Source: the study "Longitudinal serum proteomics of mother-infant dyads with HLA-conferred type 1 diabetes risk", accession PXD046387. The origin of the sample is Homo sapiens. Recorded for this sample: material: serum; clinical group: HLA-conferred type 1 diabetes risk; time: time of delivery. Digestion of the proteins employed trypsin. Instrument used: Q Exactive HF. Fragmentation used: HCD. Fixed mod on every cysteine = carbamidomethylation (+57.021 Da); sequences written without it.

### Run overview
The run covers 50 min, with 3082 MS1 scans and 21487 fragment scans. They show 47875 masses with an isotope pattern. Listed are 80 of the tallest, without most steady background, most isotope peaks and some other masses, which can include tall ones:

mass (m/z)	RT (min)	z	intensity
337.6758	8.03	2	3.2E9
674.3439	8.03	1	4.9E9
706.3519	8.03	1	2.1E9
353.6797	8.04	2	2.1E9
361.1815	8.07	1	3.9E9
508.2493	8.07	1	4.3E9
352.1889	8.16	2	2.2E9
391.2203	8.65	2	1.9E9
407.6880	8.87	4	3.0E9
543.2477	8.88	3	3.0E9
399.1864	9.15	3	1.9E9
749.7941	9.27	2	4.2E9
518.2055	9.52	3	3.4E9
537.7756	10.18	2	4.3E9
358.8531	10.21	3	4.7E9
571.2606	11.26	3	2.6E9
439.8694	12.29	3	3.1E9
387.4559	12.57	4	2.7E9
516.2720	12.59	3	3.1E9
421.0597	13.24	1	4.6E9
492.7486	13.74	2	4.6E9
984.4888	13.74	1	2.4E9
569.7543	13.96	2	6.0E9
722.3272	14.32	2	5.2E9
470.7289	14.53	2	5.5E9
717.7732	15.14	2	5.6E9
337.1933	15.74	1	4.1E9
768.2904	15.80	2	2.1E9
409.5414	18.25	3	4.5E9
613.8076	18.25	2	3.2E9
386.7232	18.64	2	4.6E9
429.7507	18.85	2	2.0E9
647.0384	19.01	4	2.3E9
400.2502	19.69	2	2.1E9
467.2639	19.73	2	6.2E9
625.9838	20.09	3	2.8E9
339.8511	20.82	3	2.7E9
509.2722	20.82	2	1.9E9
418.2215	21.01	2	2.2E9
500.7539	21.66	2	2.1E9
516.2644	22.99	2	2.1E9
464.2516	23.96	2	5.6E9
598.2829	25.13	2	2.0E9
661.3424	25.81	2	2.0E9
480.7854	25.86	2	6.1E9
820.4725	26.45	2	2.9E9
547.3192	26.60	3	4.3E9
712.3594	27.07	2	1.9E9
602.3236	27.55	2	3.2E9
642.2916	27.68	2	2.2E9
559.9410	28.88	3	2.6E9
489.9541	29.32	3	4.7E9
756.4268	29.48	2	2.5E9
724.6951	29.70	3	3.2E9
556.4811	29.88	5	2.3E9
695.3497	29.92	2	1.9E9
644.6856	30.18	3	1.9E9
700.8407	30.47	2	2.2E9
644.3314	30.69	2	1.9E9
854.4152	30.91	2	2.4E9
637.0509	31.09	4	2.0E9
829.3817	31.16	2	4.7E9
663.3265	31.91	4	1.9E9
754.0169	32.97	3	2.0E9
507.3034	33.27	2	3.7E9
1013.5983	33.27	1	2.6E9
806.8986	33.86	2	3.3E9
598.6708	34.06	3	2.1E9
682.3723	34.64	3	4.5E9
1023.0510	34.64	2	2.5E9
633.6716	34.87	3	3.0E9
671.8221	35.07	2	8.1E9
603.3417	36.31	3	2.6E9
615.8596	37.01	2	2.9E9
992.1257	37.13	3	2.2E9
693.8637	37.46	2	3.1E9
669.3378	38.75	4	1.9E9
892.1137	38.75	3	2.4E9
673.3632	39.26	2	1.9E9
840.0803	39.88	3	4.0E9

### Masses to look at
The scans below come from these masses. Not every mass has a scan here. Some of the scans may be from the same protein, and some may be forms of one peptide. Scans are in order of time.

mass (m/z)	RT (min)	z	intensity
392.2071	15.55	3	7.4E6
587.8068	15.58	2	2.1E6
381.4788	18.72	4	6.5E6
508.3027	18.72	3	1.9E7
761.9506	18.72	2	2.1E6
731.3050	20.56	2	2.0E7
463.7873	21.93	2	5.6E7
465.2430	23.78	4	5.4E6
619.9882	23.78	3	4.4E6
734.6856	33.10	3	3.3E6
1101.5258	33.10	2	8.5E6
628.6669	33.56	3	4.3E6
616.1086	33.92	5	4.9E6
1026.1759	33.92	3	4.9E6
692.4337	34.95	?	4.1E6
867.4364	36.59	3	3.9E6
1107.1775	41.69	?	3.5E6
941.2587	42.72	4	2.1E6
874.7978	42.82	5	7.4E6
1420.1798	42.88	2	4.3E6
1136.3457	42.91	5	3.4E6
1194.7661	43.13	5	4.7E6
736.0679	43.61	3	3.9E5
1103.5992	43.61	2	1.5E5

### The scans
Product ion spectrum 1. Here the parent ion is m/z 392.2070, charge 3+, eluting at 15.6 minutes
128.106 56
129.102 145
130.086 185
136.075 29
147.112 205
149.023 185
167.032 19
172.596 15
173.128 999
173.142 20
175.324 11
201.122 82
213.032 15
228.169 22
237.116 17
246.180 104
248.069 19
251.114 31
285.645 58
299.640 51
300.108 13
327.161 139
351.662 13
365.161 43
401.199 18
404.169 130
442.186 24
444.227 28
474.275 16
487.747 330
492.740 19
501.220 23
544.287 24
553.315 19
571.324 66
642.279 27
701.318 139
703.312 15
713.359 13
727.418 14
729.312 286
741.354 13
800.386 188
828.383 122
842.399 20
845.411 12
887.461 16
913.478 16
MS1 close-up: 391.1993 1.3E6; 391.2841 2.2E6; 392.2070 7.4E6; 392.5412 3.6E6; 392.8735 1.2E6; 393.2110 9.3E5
Ion assignments: 147.112 -> y1, 246.180 -> y2, 474.275 -> y4, 571.324 -> y5, 727.418 -> y6, 887.461 -> y7, 444.227 -> y7++, 487.747 -> y8++, 544.287 -> y9++, 201.122 -> b2, 129.102 -> y1-H2O, 130.086 -> y1-NH3, 228.169 -> y2-H2O, 173.128 -> a2, 248.069 -> int SC, 404.169 -> int SCR, 501.220 -> int SCRP
Top candidate: SLSCRPPMVK - confident, 99%
From: von Willebrand factor (VWF, P04275)

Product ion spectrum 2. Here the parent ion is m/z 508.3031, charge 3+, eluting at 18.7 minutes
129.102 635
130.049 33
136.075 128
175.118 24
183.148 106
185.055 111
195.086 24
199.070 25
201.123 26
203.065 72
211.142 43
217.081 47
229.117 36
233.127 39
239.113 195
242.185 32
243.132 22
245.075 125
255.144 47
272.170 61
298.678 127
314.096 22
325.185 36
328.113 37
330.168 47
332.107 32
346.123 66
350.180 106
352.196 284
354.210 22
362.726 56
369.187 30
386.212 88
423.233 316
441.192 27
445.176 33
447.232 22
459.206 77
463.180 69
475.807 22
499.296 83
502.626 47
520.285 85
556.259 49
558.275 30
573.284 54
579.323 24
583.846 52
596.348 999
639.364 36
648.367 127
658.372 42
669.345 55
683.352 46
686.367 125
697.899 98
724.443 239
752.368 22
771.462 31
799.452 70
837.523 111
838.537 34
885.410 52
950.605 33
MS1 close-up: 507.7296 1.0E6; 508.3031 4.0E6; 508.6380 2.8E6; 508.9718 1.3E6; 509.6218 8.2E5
Ion assignments: 175.118 -> y1, 272.170 -> y2, 386.212 -> y3, 499.296 -> y4, 596.348 -> y5, 298.678 -> y5++, 724.443 -> y6, 362.726 -> y6++, 837.523 -> y7, 950.605 -> y8, 475.807 -> y8++, 583.846 -> y10++, 648.367 -> y11++, 697.899 -> y12++, 573.284 -> b5, 686.367 -> b6, 799.452 -> b7, 255.144 -> y2-NH3, 369.187 -> y3-NH3, 579.323 -> y5-NH3, 354.210 -> y6-NH3++, 639.364 -> y11-H2O++, 211.142 -> b2-NH3, 556.259 -> b5-NH3, 669.345 -> b6-NH3, 658.372 -> a6, 771.462 -> a7, 502.626 -> p-NH3+++, 199.070 -> int ES-H2O, 201.123 -> int VE-CO, 217.081 -> int ES, 229.117 -> int VE, 242.185 -> int IK, 243.132 -> int EL, 325.185 -> int PIN, 328.113 -> int ESE-H2O, 346.123 -> int ESE, 459.206 -> int ESEL
Top candidate: KVESELIKPINPR - confident, 99%
From: Vitamin K-dependent protein S (PROS1, P07225)

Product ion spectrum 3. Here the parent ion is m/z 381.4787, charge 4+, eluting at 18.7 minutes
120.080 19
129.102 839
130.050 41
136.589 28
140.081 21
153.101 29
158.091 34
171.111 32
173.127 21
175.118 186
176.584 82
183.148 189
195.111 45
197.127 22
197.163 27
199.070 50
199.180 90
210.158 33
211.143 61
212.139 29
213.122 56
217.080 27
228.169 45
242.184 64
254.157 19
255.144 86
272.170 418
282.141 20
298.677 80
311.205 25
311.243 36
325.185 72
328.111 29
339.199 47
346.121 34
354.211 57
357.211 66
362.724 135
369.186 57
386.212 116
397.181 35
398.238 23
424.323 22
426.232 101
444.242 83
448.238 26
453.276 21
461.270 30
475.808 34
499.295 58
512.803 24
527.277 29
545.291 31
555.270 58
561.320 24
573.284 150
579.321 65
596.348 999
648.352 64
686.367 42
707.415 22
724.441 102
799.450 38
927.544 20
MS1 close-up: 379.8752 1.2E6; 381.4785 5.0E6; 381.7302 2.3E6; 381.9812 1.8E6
Same neutral mass as scan 2, at another charge and at about the same time. Shared peaks include scan 2's y2, y3, y4, y5, y5++, y6, y6++ and y8++.
Ion assignments: 175.118 -> y1, 272.170 -> y2, 136.589 -> y2++, 386.212 -> y3, 499.295 -> y4, 596.348 -> y5, 298.677 -> y5++, 724.441 -> y6, 362.724 -> y6++, 475.808 -> y8++, 228.169 -> b2, 357.211 -> b3, 444.242 -> b4, 573.284 -> b5, 686.367 -> b6, 799.450 -> b7, 927.544 -> b8, 512.803 -> b9++, 158.091 -> y1-NH3, 255.144 -> y2-NH3, 369.186 -> y3-NH3, 579.321 -> y5-NH3, 707.415 -> y6-NH3, 354.211 -> y6-NH3++, 210.158 -> b2-H2O, 211.143 -> b2-NH3, 339.199 -> b3-H2O, 426.232 -> b4-H2O, 555.270 -> b5-H2O, 545.291 -> a5, 199.070 -> int ES-H2O, 217.080 -> int ES, 242.184 -> int IK, 325.185 -> int PIN, 328.111 -> int ESE-H2O, 346.121 -> int ESE, 453.276 -> int KPIN
Top candidate: KVESELIKPINPR - confident, 99%
From: Vitamin K-dependent protein S (PROS1, P07225)

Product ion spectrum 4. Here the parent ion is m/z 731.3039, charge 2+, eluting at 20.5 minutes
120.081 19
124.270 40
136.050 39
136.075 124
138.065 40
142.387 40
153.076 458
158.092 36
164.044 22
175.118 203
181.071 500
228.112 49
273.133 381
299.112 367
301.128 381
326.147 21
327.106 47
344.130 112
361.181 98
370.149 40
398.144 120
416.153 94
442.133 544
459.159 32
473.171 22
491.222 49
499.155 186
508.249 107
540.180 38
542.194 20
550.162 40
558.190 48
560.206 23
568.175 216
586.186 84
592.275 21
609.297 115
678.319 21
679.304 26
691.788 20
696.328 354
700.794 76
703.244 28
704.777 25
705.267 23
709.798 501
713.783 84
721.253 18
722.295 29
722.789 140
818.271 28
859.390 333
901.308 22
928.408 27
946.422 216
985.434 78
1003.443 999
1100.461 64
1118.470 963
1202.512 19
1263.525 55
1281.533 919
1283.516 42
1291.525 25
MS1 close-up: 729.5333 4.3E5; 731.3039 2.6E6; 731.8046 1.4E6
Ion assignments: 175.118 -> y1, 361.181 -> y3, 508.249 -> y4, 609.297 -> y5, 696.328 -> y6, 859.390 -> y7, 946.422 -> y8, 1003.443 -> y9, 1118.470 -> y10, 1281.533 -> y11, 181.071 -> b1, 344.130 -> b2, 459.159 -> b3, 158.092 -> y1-NH3, 491.222 -> y4-NH3, 592.275 -> y5-NH3, 678.319 -> y6-H2O, 679.304 -> y6-NH3, 928.408 -> y8-H2O, 985.434 -> y9-H2O, 1100.461 -> y10-H2O, 1263.525 -> y11-H2O, 153.076 -> a1, 722.295 -> p-H2O++, 722.789 -> p-NH3++, 120.081 -> F immonium, 136.075 -> Y immonium
Top candidate: (carb)-HYDGSYSTFGER - probable, 90%
From: Alpha-2-macroglobulin (A2M, P01023)

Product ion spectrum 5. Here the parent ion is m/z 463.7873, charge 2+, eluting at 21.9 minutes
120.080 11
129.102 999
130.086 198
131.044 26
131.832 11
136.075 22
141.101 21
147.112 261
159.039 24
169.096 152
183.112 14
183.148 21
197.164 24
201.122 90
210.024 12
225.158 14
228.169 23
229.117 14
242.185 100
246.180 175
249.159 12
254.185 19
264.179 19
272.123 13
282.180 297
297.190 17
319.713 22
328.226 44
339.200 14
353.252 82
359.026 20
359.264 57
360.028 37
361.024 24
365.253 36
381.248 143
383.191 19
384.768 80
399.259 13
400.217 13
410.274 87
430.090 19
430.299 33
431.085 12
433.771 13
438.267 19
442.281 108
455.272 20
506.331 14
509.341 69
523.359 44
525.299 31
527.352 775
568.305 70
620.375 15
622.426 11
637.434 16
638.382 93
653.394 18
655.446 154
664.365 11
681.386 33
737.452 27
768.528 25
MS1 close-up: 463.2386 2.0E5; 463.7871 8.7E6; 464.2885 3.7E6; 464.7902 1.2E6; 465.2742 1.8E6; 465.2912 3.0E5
Ion assignments: 147.112 -> y1, 246.180 -> y2, 359.264 -> y3, 430.299 -> y4, 527.352 -> y5, 264.179 -> y5++, 655.446 -> y6, 328.226 -> y6++, 768.528 -> y7, 384.768 -> y7++, 159.039 -> b1, 272.123 -> b2, 400.217 -> b3, 568.305 -> b5, 681.386 -> b6, 129.102 -> y1-H2O, 130.086 -> y1-NH3, 228.169 -> y2-H2O, 319.713 -> y6-NH3++, 383.191 -> b3-NH3, 664.365 -> b6-NH3, 131.044 -> a1, 653.394 -> a6, 455.272 -> p-NH3++, 141.101 -> int PA-CO, 169.096 -> int PA, 242.185 -> int LK, 282.180 -> int PAI, 297.190 -> int KPA, 381.248 -> int PAIV, 410.274 -> int LKPA
Top candidate: (carb)-DLKPAIVK - probable, 90%
From: Alpha-2-macroglobulin (A2M, P01023) (or a close relative)

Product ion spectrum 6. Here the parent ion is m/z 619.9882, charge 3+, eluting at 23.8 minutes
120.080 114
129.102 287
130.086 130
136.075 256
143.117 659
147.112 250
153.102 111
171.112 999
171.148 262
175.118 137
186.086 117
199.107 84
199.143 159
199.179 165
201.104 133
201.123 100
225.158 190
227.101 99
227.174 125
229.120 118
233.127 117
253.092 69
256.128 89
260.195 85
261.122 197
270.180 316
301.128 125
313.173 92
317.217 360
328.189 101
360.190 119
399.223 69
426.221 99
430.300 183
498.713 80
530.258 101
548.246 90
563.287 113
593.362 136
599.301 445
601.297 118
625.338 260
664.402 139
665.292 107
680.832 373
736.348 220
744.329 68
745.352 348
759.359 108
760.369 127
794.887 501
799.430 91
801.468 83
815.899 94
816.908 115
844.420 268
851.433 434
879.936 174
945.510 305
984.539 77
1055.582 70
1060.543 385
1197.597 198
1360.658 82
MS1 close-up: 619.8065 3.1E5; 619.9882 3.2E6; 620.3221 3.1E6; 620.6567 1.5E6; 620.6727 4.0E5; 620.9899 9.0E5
Ion assignments: 147.112 -> y1, 260.195 -> y2, 317.217 -> y3, 430.300 -> y4, 593.362 -> y5, 664.402 -> y6, 945.510 -> y9, 1060.543 -> y10, 1197.597 -> y11, 599.301 -> y11++, 1360.658 -> y12, 680.832 -> y12++, 745.352 -> y13++, 794.887 -> y14++, 530.258 -> y14+++, 844.420 -> y15++, 563.287 -> y15+++, 879.936 -> y16++, 171.112 -> b2, 270.180 -> b3, 129.102 -> y1-H2O, 130.086 -> y1-NH3, 736.348 -> y13-H2O++, 153.102 -> b2-H2O, 143.117 -> a2, 171.148 -> int VV-CO, 199.143 -> int VV, 253.092 -> int HD, 301.128 -> int YH, 399.223 -> int AVVE, 136.075 -> Y immonium
Top candidate: VAVVEYHDGSHAYIGLK - confident, 99%
From: von Willebrand factor (VWF, P04275)

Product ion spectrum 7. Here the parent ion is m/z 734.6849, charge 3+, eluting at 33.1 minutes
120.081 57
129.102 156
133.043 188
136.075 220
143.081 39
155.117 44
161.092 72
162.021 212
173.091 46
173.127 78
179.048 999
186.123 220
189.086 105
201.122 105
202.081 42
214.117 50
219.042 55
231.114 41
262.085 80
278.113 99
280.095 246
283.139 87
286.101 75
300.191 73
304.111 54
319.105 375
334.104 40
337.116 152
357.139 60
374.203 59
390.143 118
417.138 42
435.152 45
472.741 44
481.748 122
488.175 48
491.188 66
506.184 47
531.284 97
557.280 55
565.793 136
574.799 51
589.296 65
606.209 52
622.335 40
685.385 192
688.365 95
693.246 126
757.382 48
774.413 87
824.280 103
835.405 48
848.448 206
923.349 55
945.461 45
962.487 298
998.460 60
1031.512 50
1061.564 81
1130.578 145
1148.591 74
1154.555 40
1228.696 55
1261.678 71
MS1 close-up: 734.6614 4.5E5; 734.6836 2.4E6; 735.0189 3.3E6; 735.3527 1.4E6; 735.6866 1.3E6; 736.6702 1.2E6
Ion assignments: 179.048 -> y1, 280.095 -> y2, 337.116 -> y3, 189.086 -> b2, 374.203 -> b4, 685.385 -> b7, 848.448 -> b8, 962.487 -> b9, 481.748 -> b9++, 1061.564 -> b10, 531.284 -> b10++, 1148.591 -> b11, 574.799 -> b11++, 1261.678 -> b12, 262.085 -> y2-H2O, 319.105 -> y3-H2O, 390.143 -> y4-H2O, 491.188 -> y5-H2O, 606.209 -> y6-H2O, 693.246 -> y7-H2O, 824.280 -> y8-H2O, 923.349 -> y9-H2O, 945.461 -> b9-NH3, 472.741 -> b9-H2O++, 1130.578 -> b11-H2O, 565.793 -> b11-H2O++, 622.335 -> b12-H2O++, 161.092 -> a2, 173.091 -> int TA, 173.127 -> int SL-CO, 186.123 -> int GK, 201.122 -> int SL, 214.117 -> int NV, 231.114 -> int VM, 278.113 -> int YN, 286.101 -> int SDT-H2O, 300.191 -> int VSL, 304.111 -> int SDT, 334.104 -> int MSD, 435.152 -> int MSDT, 589.296 -> int PTLYN, 688.365 -> int PTLYNV, 133.043 -> C(cam) immonium, 136.075 -> Y immonium
Top candidate: STGKPTLYNVSLVMSDTAGTC - confident, 99%
From: Immunoglobulin mu heavy chain (P0DOX6)

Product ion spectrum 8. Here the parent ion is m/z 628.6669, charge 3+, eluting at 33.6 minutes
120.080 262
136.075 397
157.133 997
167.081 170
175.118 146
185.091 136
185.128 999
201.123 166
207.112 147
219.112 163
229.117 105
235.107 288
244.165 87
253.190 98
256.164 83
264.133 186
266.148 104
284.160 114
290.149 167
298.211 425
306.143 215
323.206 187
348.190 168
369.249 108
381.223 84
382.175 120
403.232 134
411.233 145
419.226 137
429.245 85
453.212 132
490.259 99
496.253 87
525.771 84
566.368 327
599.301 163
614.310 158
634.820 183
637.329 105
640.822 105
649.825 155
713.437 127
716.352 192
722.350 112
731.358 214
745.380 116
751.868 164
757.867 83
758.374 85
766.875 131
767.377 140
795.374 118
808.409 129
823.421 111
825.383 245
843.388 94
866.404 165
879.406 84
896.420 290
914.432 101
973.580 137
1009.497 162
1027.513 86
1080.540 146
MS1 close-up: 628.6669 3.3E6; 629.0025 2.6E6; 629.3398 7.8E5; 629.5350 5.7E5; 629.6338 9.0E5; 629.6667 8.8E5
Ion assignments: 175.118 -> y1, 879.406 -> y6, 758.374 -> y12++, 185.128 -> b2, 298.211 -> b3, 369.249 -> b4, 157.133 -> a2, 256.164 -> int ALA, 290.149 -> int AFA, 306.143 -> int AYA, 348.190 -> int LAY, 382.175 -> int YAF, 403.232 -> int AFAL, 419.226 -> int LAYA, 453.212 -> int AYAF, 120.080 -> F immonium, 136.075 -> Y immonium
Top candidate: ALLAYAFALAGNQDK(hex)R - unlikely, 30% / something else - likely, 70%
From: Alpha-2-macroglobulin (A2M, P01023), if the peptide is right

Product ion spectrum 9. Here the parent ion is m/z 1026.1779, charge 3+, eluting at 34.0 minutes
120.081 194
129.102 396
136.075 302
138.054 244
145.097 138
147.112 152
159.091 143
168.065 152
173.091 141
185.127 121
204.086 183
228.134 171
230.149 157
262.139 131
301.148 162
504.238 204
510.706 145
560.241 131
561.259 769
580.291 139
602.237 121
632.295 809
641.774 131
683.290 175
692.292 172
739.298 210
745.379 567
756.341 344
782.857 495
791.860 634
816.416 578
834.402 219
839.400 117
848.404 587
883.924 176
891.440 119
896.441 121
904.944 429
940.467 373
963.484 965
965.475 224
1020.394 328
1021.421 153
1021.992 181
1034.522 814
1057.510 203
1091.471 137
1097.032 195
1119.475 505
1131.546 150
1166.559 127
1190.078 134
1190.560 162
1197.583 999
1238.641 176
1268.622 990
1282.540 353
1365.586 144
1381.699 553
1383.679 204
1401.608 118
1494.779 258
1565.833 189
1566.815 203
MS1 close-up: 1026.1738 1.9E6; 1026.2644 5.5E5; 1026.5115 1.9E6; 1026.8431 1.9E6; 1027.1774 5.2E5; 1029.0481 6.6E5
Ion assignments: 147.112 -> y1, 262.139 -> y2, 504.238 -> y4, 561.259 -> y5, 632.295 -> y6, 745.379 -> y7, 816.416 -> y8, 963.484 -> y9, 1034.522 -> y10, 1197.583 -> y11, 1268.622 -> y12, 1381.699 -> y13, 1494.779 -> y14, 1565.833 -> y15, 173.091 -> b2, 301.148 -> b3, 602.237 -> b6, 739.298 -> b7, 510.706 -> b10++, 1119.475 -> b11, 560.241 -> b11++, 1282.540 -> b12, 641.774 -> b12++, 692.292 -> b13++, 756.341 -> b14++, 791.860 -> b15++, 848.404 -> b16++, 904.944 -> b17++, 940.467 -> b18++, 1021.992 -> b19++, 1057.510 -> b20++, 1166.559 -> b22++, 129.102 -> y1-H2O, 1365.586 -> b13-H2O, 683.290 -> b13-H2O++, 782.857 -> b15-H2O++, 839.400 -> b16-H2O++, 896.441 -> b17-NH3++, 145.097 -> a2, 185.127 -> int AL, 230.149 -> int TK, 120.081 -> F immonium, 136.075 -> Y immonium
Top candidate: TAQEGDHGSHVYTKALLAYAFALAGNQDK - confident, 99%
From: Alpha-2-macroglobulin (A2M, P01023)

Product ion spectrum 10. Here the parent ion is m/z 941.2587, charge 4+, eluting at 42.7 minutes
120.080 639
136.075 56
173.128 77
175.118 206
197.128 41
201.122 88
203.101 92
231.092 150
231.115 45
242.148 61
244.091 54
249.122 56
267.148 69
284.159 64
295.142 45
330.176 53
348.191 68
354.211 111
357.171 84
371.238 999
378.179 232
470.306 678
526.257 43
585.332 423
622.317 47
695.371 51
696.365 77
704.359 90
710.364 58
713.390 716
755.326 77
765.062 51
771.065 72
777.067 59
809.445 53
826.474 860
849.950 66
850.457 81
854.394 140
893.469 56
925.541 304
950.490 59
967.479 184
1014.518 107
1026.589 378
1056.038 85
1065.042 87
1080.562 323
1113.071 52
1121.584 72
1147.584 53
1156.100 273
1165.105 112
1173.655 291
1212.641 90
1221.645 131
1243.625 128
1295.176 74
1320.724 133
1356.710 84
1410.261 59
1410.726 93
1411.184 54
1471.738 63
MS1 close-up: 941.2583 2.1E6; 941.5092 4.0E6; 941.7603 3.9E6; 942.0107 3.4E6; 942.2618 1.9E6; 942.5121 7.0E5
Ion assignments: 175.118 -> y1, 371.238 -> y3, 470.306 -> y4, 585.332 -> y5, 713.390 -> y6, 826.474 -> y7, 925.541 -> y8, 1026.589 -> y9, 1173.655 -> y10, 1320.724 -> y11, 755.326 -> b7, 854.394 -> b8, 967.479 -> b9, 1080.562 -> b10, 1243.625 -> b11, 622.317 -> b11++, 1356.710 -> b12, 1471.738 -> b13, 849.950 -> b15++, 893.469 -> b16++, 950.490 -> b17++, 1014.518 -> b18++, 1065.042 -> b19++, 710.364 -> b19+++, 1121.584 -> b20++, 1165.105 -> b21++, 777.067 -> b21+++, 1221.645 -> b22++, 1295.176 -> b23++, 354.211 -> y3-NH3, 696.365 -> y6-NH3, 348.191 -> y6-H2O++, 809.445 -> y7-NH3, 1056.038 -> b19-H2O++, 1113.071 -> b20-NH3++, 1156.100 -> b21-H2O++, 1212.641 -> b22-H2O++, 1410.726 -> b25-NH3++, 203.101 -> a2, 173.128 -> int LS-CO, 197.128 -> int VP, 201.122 -> int LS, 242.148 -> int LQ, 244.091 -> int QD, 249.122 -> int FT, 267.148 -> int FF-CO, 295.142 -> int FF, 120.080 -> F immonium, 136.075 -> Y immonium, 850.457 -> b15++ 13C
Top candidate: TEVSSNHVLIYLDKVSNQTLSLFFTVLQDVPVR - confident, 99%
From: Alpha-2-macroglobulin (A2M, P01023)

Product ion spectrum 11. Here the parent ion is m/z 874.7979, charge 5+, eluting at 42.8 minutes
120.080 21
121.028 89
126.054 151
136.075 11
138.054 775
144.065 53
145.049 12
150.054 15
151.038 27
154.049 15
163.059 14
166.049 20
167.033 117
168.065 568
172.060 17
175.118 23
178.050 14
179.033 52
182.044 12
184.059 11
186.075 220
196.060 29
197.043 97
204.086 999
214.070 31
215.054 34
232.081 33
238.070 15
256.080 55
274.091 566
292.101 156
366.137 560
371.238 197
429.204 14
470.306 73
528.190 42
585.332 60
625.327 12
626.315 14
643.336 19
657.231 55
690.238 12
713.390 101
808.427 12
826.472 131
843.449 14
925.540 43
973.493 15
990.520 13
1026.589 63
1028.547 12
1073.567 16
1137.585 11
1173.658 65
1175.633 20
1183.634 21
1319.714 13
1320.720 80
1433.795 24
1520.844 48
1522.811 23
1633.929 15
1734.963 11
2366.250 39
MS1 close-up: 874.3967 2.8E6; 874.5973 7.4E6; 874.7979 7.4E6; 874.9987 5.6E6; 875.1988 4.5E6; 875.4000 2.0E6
Ion assignments: nothing assigned
Top candidate: no confident match

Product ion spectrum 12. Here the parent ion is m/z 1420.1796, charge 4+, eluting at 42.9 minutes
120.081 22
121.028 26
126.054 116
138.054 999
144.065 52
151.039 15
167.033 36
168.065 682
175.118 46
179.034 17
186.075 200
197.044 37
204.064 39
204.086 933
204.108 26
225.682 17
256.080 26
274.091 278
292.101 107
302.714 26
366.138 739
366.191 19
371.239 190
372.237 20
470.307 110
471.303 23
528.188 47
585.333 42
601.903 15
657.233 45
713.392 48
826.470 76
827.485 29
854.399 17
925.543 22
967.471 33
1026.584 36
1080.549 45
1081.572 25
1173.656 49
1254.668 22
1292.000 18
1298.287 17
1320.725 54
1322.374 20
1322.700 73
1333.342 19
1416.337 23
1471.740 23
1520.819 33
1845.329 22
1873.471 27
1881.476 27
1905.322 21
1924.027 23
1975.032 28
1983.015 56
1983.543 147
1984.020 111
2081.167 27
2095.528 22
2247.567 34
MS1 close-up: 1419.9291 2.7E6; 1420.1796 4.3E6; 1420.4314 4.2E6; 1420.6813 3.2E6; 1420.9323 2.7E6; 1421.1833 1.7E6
Ion assignments: 175.118 -> y1, 371.239 -> y3, 470.307 -> y4, 585.333 -> y5, 713.392 -> y6, 826.470 -> y7, 925.543 -> y8, 1026.584 -> y9, 1173.656 -> y10, 1320.725 -> y11, 854.399 -> b8, 967.471 -> b9, 1471.740 -> b13, 138.054 -> ox HexNAc fragment, 144.065 -> ox HexNAc fragment, 168.065 -> ox HexNAc-2H2O, 186.075 -> ox HexNAc-H2O, 204.086 -> ox HexNAc, 274.091 -> ox NeuAc-H2O, 292.101 -> ox NeuAc, 366.138 -> ox HexHexNAc, 528.188 -> ox Hex2HexNAc, 657.233 -> ox HexHexNAcNeuAc, 1254.668 -> Y0+++, 1322.374 -> Y1+++, 120.081 -> F immonium, 1322.700 -> Y1+++ 13C
Top candidate: TEVSSNHVLIYLDKVSN(HexNAc4Hex5NeuAc1)QTLSLFFTVLQDVPVR selected as M+2 - probable, 90%
From: Alpha-2-macroglobulin (A2M, P01023)

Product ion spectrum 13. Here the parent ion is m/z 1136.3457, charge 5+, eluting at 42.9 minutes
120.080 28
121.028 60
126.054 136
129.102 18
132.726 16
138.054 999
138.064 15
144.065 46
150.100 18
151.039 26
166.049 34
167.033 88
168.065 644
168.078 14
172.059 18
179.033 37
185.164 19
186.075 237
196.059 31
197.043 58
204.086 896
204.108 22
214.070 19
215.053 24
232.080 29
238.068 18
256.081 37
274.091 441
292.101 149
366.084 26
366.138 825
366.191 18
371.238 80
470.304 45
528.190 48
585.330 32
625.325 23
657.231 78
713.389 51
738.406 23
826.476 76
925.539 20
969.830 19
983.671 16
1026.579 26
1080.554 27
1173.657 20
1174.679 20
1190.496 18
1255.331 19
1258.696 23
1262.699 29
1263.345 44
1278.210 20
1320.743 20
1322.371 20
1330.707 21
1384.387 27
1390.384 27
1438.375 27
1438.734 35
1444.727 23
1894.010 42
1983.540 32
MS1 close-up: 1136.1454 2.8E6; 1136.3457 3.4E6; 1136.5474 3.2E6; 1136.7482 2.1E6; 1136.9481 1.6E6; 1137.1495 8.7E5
Ion assignments: nothing assigned
Top candidate: unknown

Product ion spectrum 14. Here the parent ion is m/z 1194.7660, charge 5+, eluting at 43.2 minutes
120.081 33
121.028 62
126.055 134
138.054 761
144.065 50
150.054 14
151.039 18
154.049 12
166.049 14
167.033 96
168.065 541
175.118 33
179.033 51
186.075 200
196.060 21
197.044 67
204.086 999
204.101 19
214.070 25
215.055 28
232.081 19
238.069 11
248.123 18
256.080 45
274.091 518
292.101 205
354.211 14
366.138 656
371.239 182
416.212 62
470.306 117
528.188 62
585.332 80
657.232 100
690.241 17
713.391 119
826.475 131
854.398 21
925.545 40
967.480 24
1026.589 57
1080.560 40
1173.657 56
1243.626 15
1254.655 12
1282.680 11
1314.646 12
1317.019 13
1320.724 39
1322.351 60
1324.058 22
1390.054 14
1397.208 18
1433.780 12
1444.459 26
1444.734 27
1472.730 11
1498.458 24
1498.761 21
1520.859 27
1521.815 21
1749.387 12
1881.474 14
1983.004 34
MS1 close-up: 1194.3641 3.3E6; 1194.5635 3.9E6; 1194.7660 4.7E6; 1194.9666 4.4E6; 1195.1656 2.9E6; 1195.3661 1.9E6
Ion assignments: 175.118 -> y1, 371.239 -> y3, 470.306 -> y4, 585.332 -> y5, 713.391 -> y6, 826.475 -> y7, 925.545 -> y8, 1026.589 -> y9, 1173.657 -> y10, 1320.724 -> y11, 854.398 -> b8, 967.480 -> b9, 1080.560 -> b10, 1243.626 -> b11, 354.211 -> y3-NH3, 138.054 -> ox HexNAc fragment, 144.065 -> ox HexNAc fragment, 168.065 -> ox HexNAc-2H2O, 186.075 -> ox HexNAc-H2O, 204.086 -> ox HexNAc, 274.091 -> ox NeuAc-H2O, 292.101 -> ox NeuAc, 366.138 -> ox HexHexNAc, 528.188 -> ox Hex2HexNAc, 657.232 -> ox HexHexNAcNeuAc, 1322.351 -> Y1+++, 1390.054 -> Y2+++, 120.081 -> F immonium
Top candidate: TEVSSNHVLIYLDKVSNQTLSLFFTVLQDVPVR with an N-glycan of about 2206 Da, composition not settled, taking the precursor as the M+2 isotope peak - probable, 90%
From: Alpha-2-macroglobulin (A2M, P01023)

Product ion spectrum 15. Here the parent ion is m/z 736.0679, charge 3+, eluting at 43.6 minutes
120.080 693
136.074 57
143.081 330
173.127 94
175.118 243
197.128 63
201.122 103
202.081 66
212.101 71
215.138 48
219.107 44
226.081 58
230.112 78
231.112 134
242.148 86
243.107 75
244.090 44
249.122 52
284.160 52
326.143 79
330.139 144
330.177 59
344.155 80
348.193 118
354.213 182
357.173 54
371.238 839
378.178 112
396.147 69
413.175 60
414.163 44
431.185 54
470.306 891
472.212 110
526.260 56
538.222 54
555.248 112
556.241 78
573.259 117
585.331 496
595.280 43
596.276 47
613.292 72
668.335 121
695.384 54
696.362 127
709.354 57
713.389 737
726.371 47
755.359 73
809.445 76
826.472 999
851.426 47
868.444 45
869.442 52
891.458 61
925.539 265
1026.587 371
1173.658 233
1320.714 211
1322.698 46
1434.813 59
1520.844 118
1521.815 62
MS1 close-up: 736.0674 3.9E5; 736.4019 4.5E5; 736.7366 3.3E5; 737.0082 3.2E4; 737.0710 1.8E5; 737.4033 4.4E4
Relative to scan 10, this peptide measures about 1555.82 Da lighter. The peaks in common include scan 10's y4, y5, y6, y7, y8, y9, y10 and y11.
Ion assignments: 175.118 -> y1, 371.238 -> y3, 470.306 -> y4, 585.331 -> y5, 713.389 -> y6, 826.472 -> y7, 925.539 -> y8, 1026.587 -> y9, 1173.658 -> y10, 1320.714 -> y11, 1520.844 -> y13, 143.081 -> b1, 230.112 -> b2, 344.155 -> b3, 472.212 -> b4, 573.259 -> b5, 354.213 -> y3-NH3, 695.384 -> y6-H2O, 696.362 -> y6-NH3, 348.193 -> y6-H2O++, 809.445 -> y7-NH3, 212.101 -> b2-H2O, 326.143 -> b3-H2O, 555.248 -> b5-H2O, 668.335 -> b6-H2O, 755.359 -> b7-H2O, 868.444 -> b8-H2O, 173.127 -> int LS-CO, 197.128 -> int VP, 201.122 -> int LS, 202.081 -> int SN, 215.138 -> int TL, 231.112 -> int FT-H2O, 242.148 -> int LQ, 243.107 -> int NQ, 244.090 -> int QD, 249.122 -> int FT, 330.139 -> int SNQ, 357.173 -> int LQD, 431.185 -> int SNQT, 120.080 -> F immonium
Top candidate: (carb)-VSNQTLSLFFTVLQDVPVR - probable, 85% / something else - unlikely, 15%
From: Alpha-2-macroglobulin (A2M, P01023)

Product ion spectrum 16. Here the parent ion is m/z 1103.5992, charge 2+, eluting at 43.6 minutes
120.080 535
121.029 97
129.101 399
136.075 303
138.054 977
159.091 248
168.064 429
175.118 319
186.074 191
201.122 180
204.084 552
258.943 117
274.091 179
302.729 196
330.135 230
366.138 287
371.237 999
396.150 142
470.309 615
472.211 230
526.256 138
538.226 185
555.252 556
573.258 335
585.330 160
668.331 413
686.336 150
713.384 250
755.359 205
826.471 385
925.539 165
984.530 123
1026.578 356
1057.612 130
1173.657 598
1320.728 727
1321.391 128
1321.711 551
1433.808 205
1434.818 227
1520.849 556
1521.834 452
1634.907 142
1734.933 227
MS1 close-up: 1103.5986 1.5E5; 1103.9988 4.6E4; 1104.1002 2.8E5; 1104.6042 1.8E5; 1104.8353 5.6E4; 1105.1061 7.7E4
Same neutral mass as scan 15, at another charge and at about the same time. Recurring here: scan 15's y5, y6, y7, y8, y9, y10, y11 and y13.
Ion assignments: 175.118 -> y1, 371.237 -> y3, 470.309 -> y4, 585.330 -> y5, 713.384 -> y6, 826.471 -> y7, 925.539 -> y8, 1026.578 -> y9, 1173.657 -> y10, 1320.728 -> y11, 1433.808 -> y12, 1520.849 -> y13, 472.211 -> b4, 573.258 -> b5, 686.336 -> b6, 555.252 -> b5-H2O, 668.331 -> b6-H2O, 755.359 -> b7-H2O, 201.122 -> int LS, 120.080 -> F immonium, 1434.818 -> y12 13C
Top candidate: (carb)-VSNQTLSLFFTVLQDVPVR - likely, 80% / something else - unlikely, 20%
From: Alpha-2-macroglobulin (A2M, P01023), if the peptide is right

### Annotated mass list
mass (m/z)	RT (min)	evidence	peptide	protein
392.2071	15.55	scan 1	SLSCRPPMVK	VWF
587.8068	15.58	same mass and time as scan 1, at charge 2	SLSCRPPMVK	VWF
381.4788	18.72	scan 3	KVESELIKPINPR	PROS1
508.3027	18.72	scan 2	KVESELIKPINPR	PROS1
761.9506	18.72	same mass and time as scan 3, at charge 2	KVESELIKPINPR	PROS1
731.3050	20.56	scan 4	(carb)-HYDGSYSTFGER	A2M
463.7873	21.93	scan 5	(carb)-DLKPAIVK	A2M (or a close relative)
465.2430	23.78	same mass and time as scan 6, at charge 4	VAVVEYHDGSHAYIGLK	VWF
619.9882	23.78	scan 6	VAVVEYHDGSHAYIGLK	VWF
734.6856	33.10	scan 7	STGKPTLYNVSLVMSDTAGTC	Immunoglobulin mu heavy chain (P0DOX6)
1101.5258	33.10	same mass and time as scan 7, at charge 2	STGKPTLYNVSLVMSDTAGTC	Immunoglobulin mu heavy chain (P0DOX6)
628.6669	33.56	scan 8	ALLAYAFALAGNQDK(hex)R (only a guess)	A2M, if the peptide is right
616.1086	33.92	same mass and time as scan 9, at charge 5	TAQEGDHGSHVYTKALLAYAFALAGNQDK	A2M
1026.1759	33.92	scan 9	TAQEGDHGSHVYTKALLAYAFALAGNQDK	A2M
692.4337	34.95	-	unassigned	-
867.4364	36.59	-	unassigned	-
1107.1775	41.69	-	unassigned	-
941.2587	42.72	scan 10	TEVSSNHVLIYLDKVSNQTLSLFFTVLQDVPVR	A2M
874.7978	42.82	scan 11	unassigned	-
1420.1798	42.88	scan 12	TEVSSNHVLIYLDKVSN(HexNAc4Hex5NeuAc1)QTLSLFFTVLQDVPVR selected as M+2	A2M
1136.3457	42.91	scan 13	unassigned	-
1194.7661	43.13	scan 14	TEVSSNHVLIYLDKVSNQTLSLFFTVLQDVPVR carrying about 2206 Da of N-glycan of unsettled composition, taking the precursor as the M+2 isotope peak	A2M
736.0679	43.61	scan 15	(carb)-VSNQTLSLFFTVLQDVPVR	A2M
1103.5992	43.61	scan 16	(carb)-VSNQTLSLFFTVLQDVPVR (uncertain)	A2M, if the peptide is right

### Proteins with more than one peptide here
- Scans 1 and 6: 2 peptides of von Willebrand factor (VWF, P04275). These scans cover residues 764-773 and 1316-1332 of its 2813 residues.
- Scans 4, 5, 9, 10, 12, 14 and 15: 5 peptides of Alpha-2-macroglobulin (A2M, P01023). These scans cover residues 1020-1031, 1134-1162 and 1408-1448 of its 1474 residues. 1 of the peptides could also come from a close relative. Scans 8 and 16 may belong here too.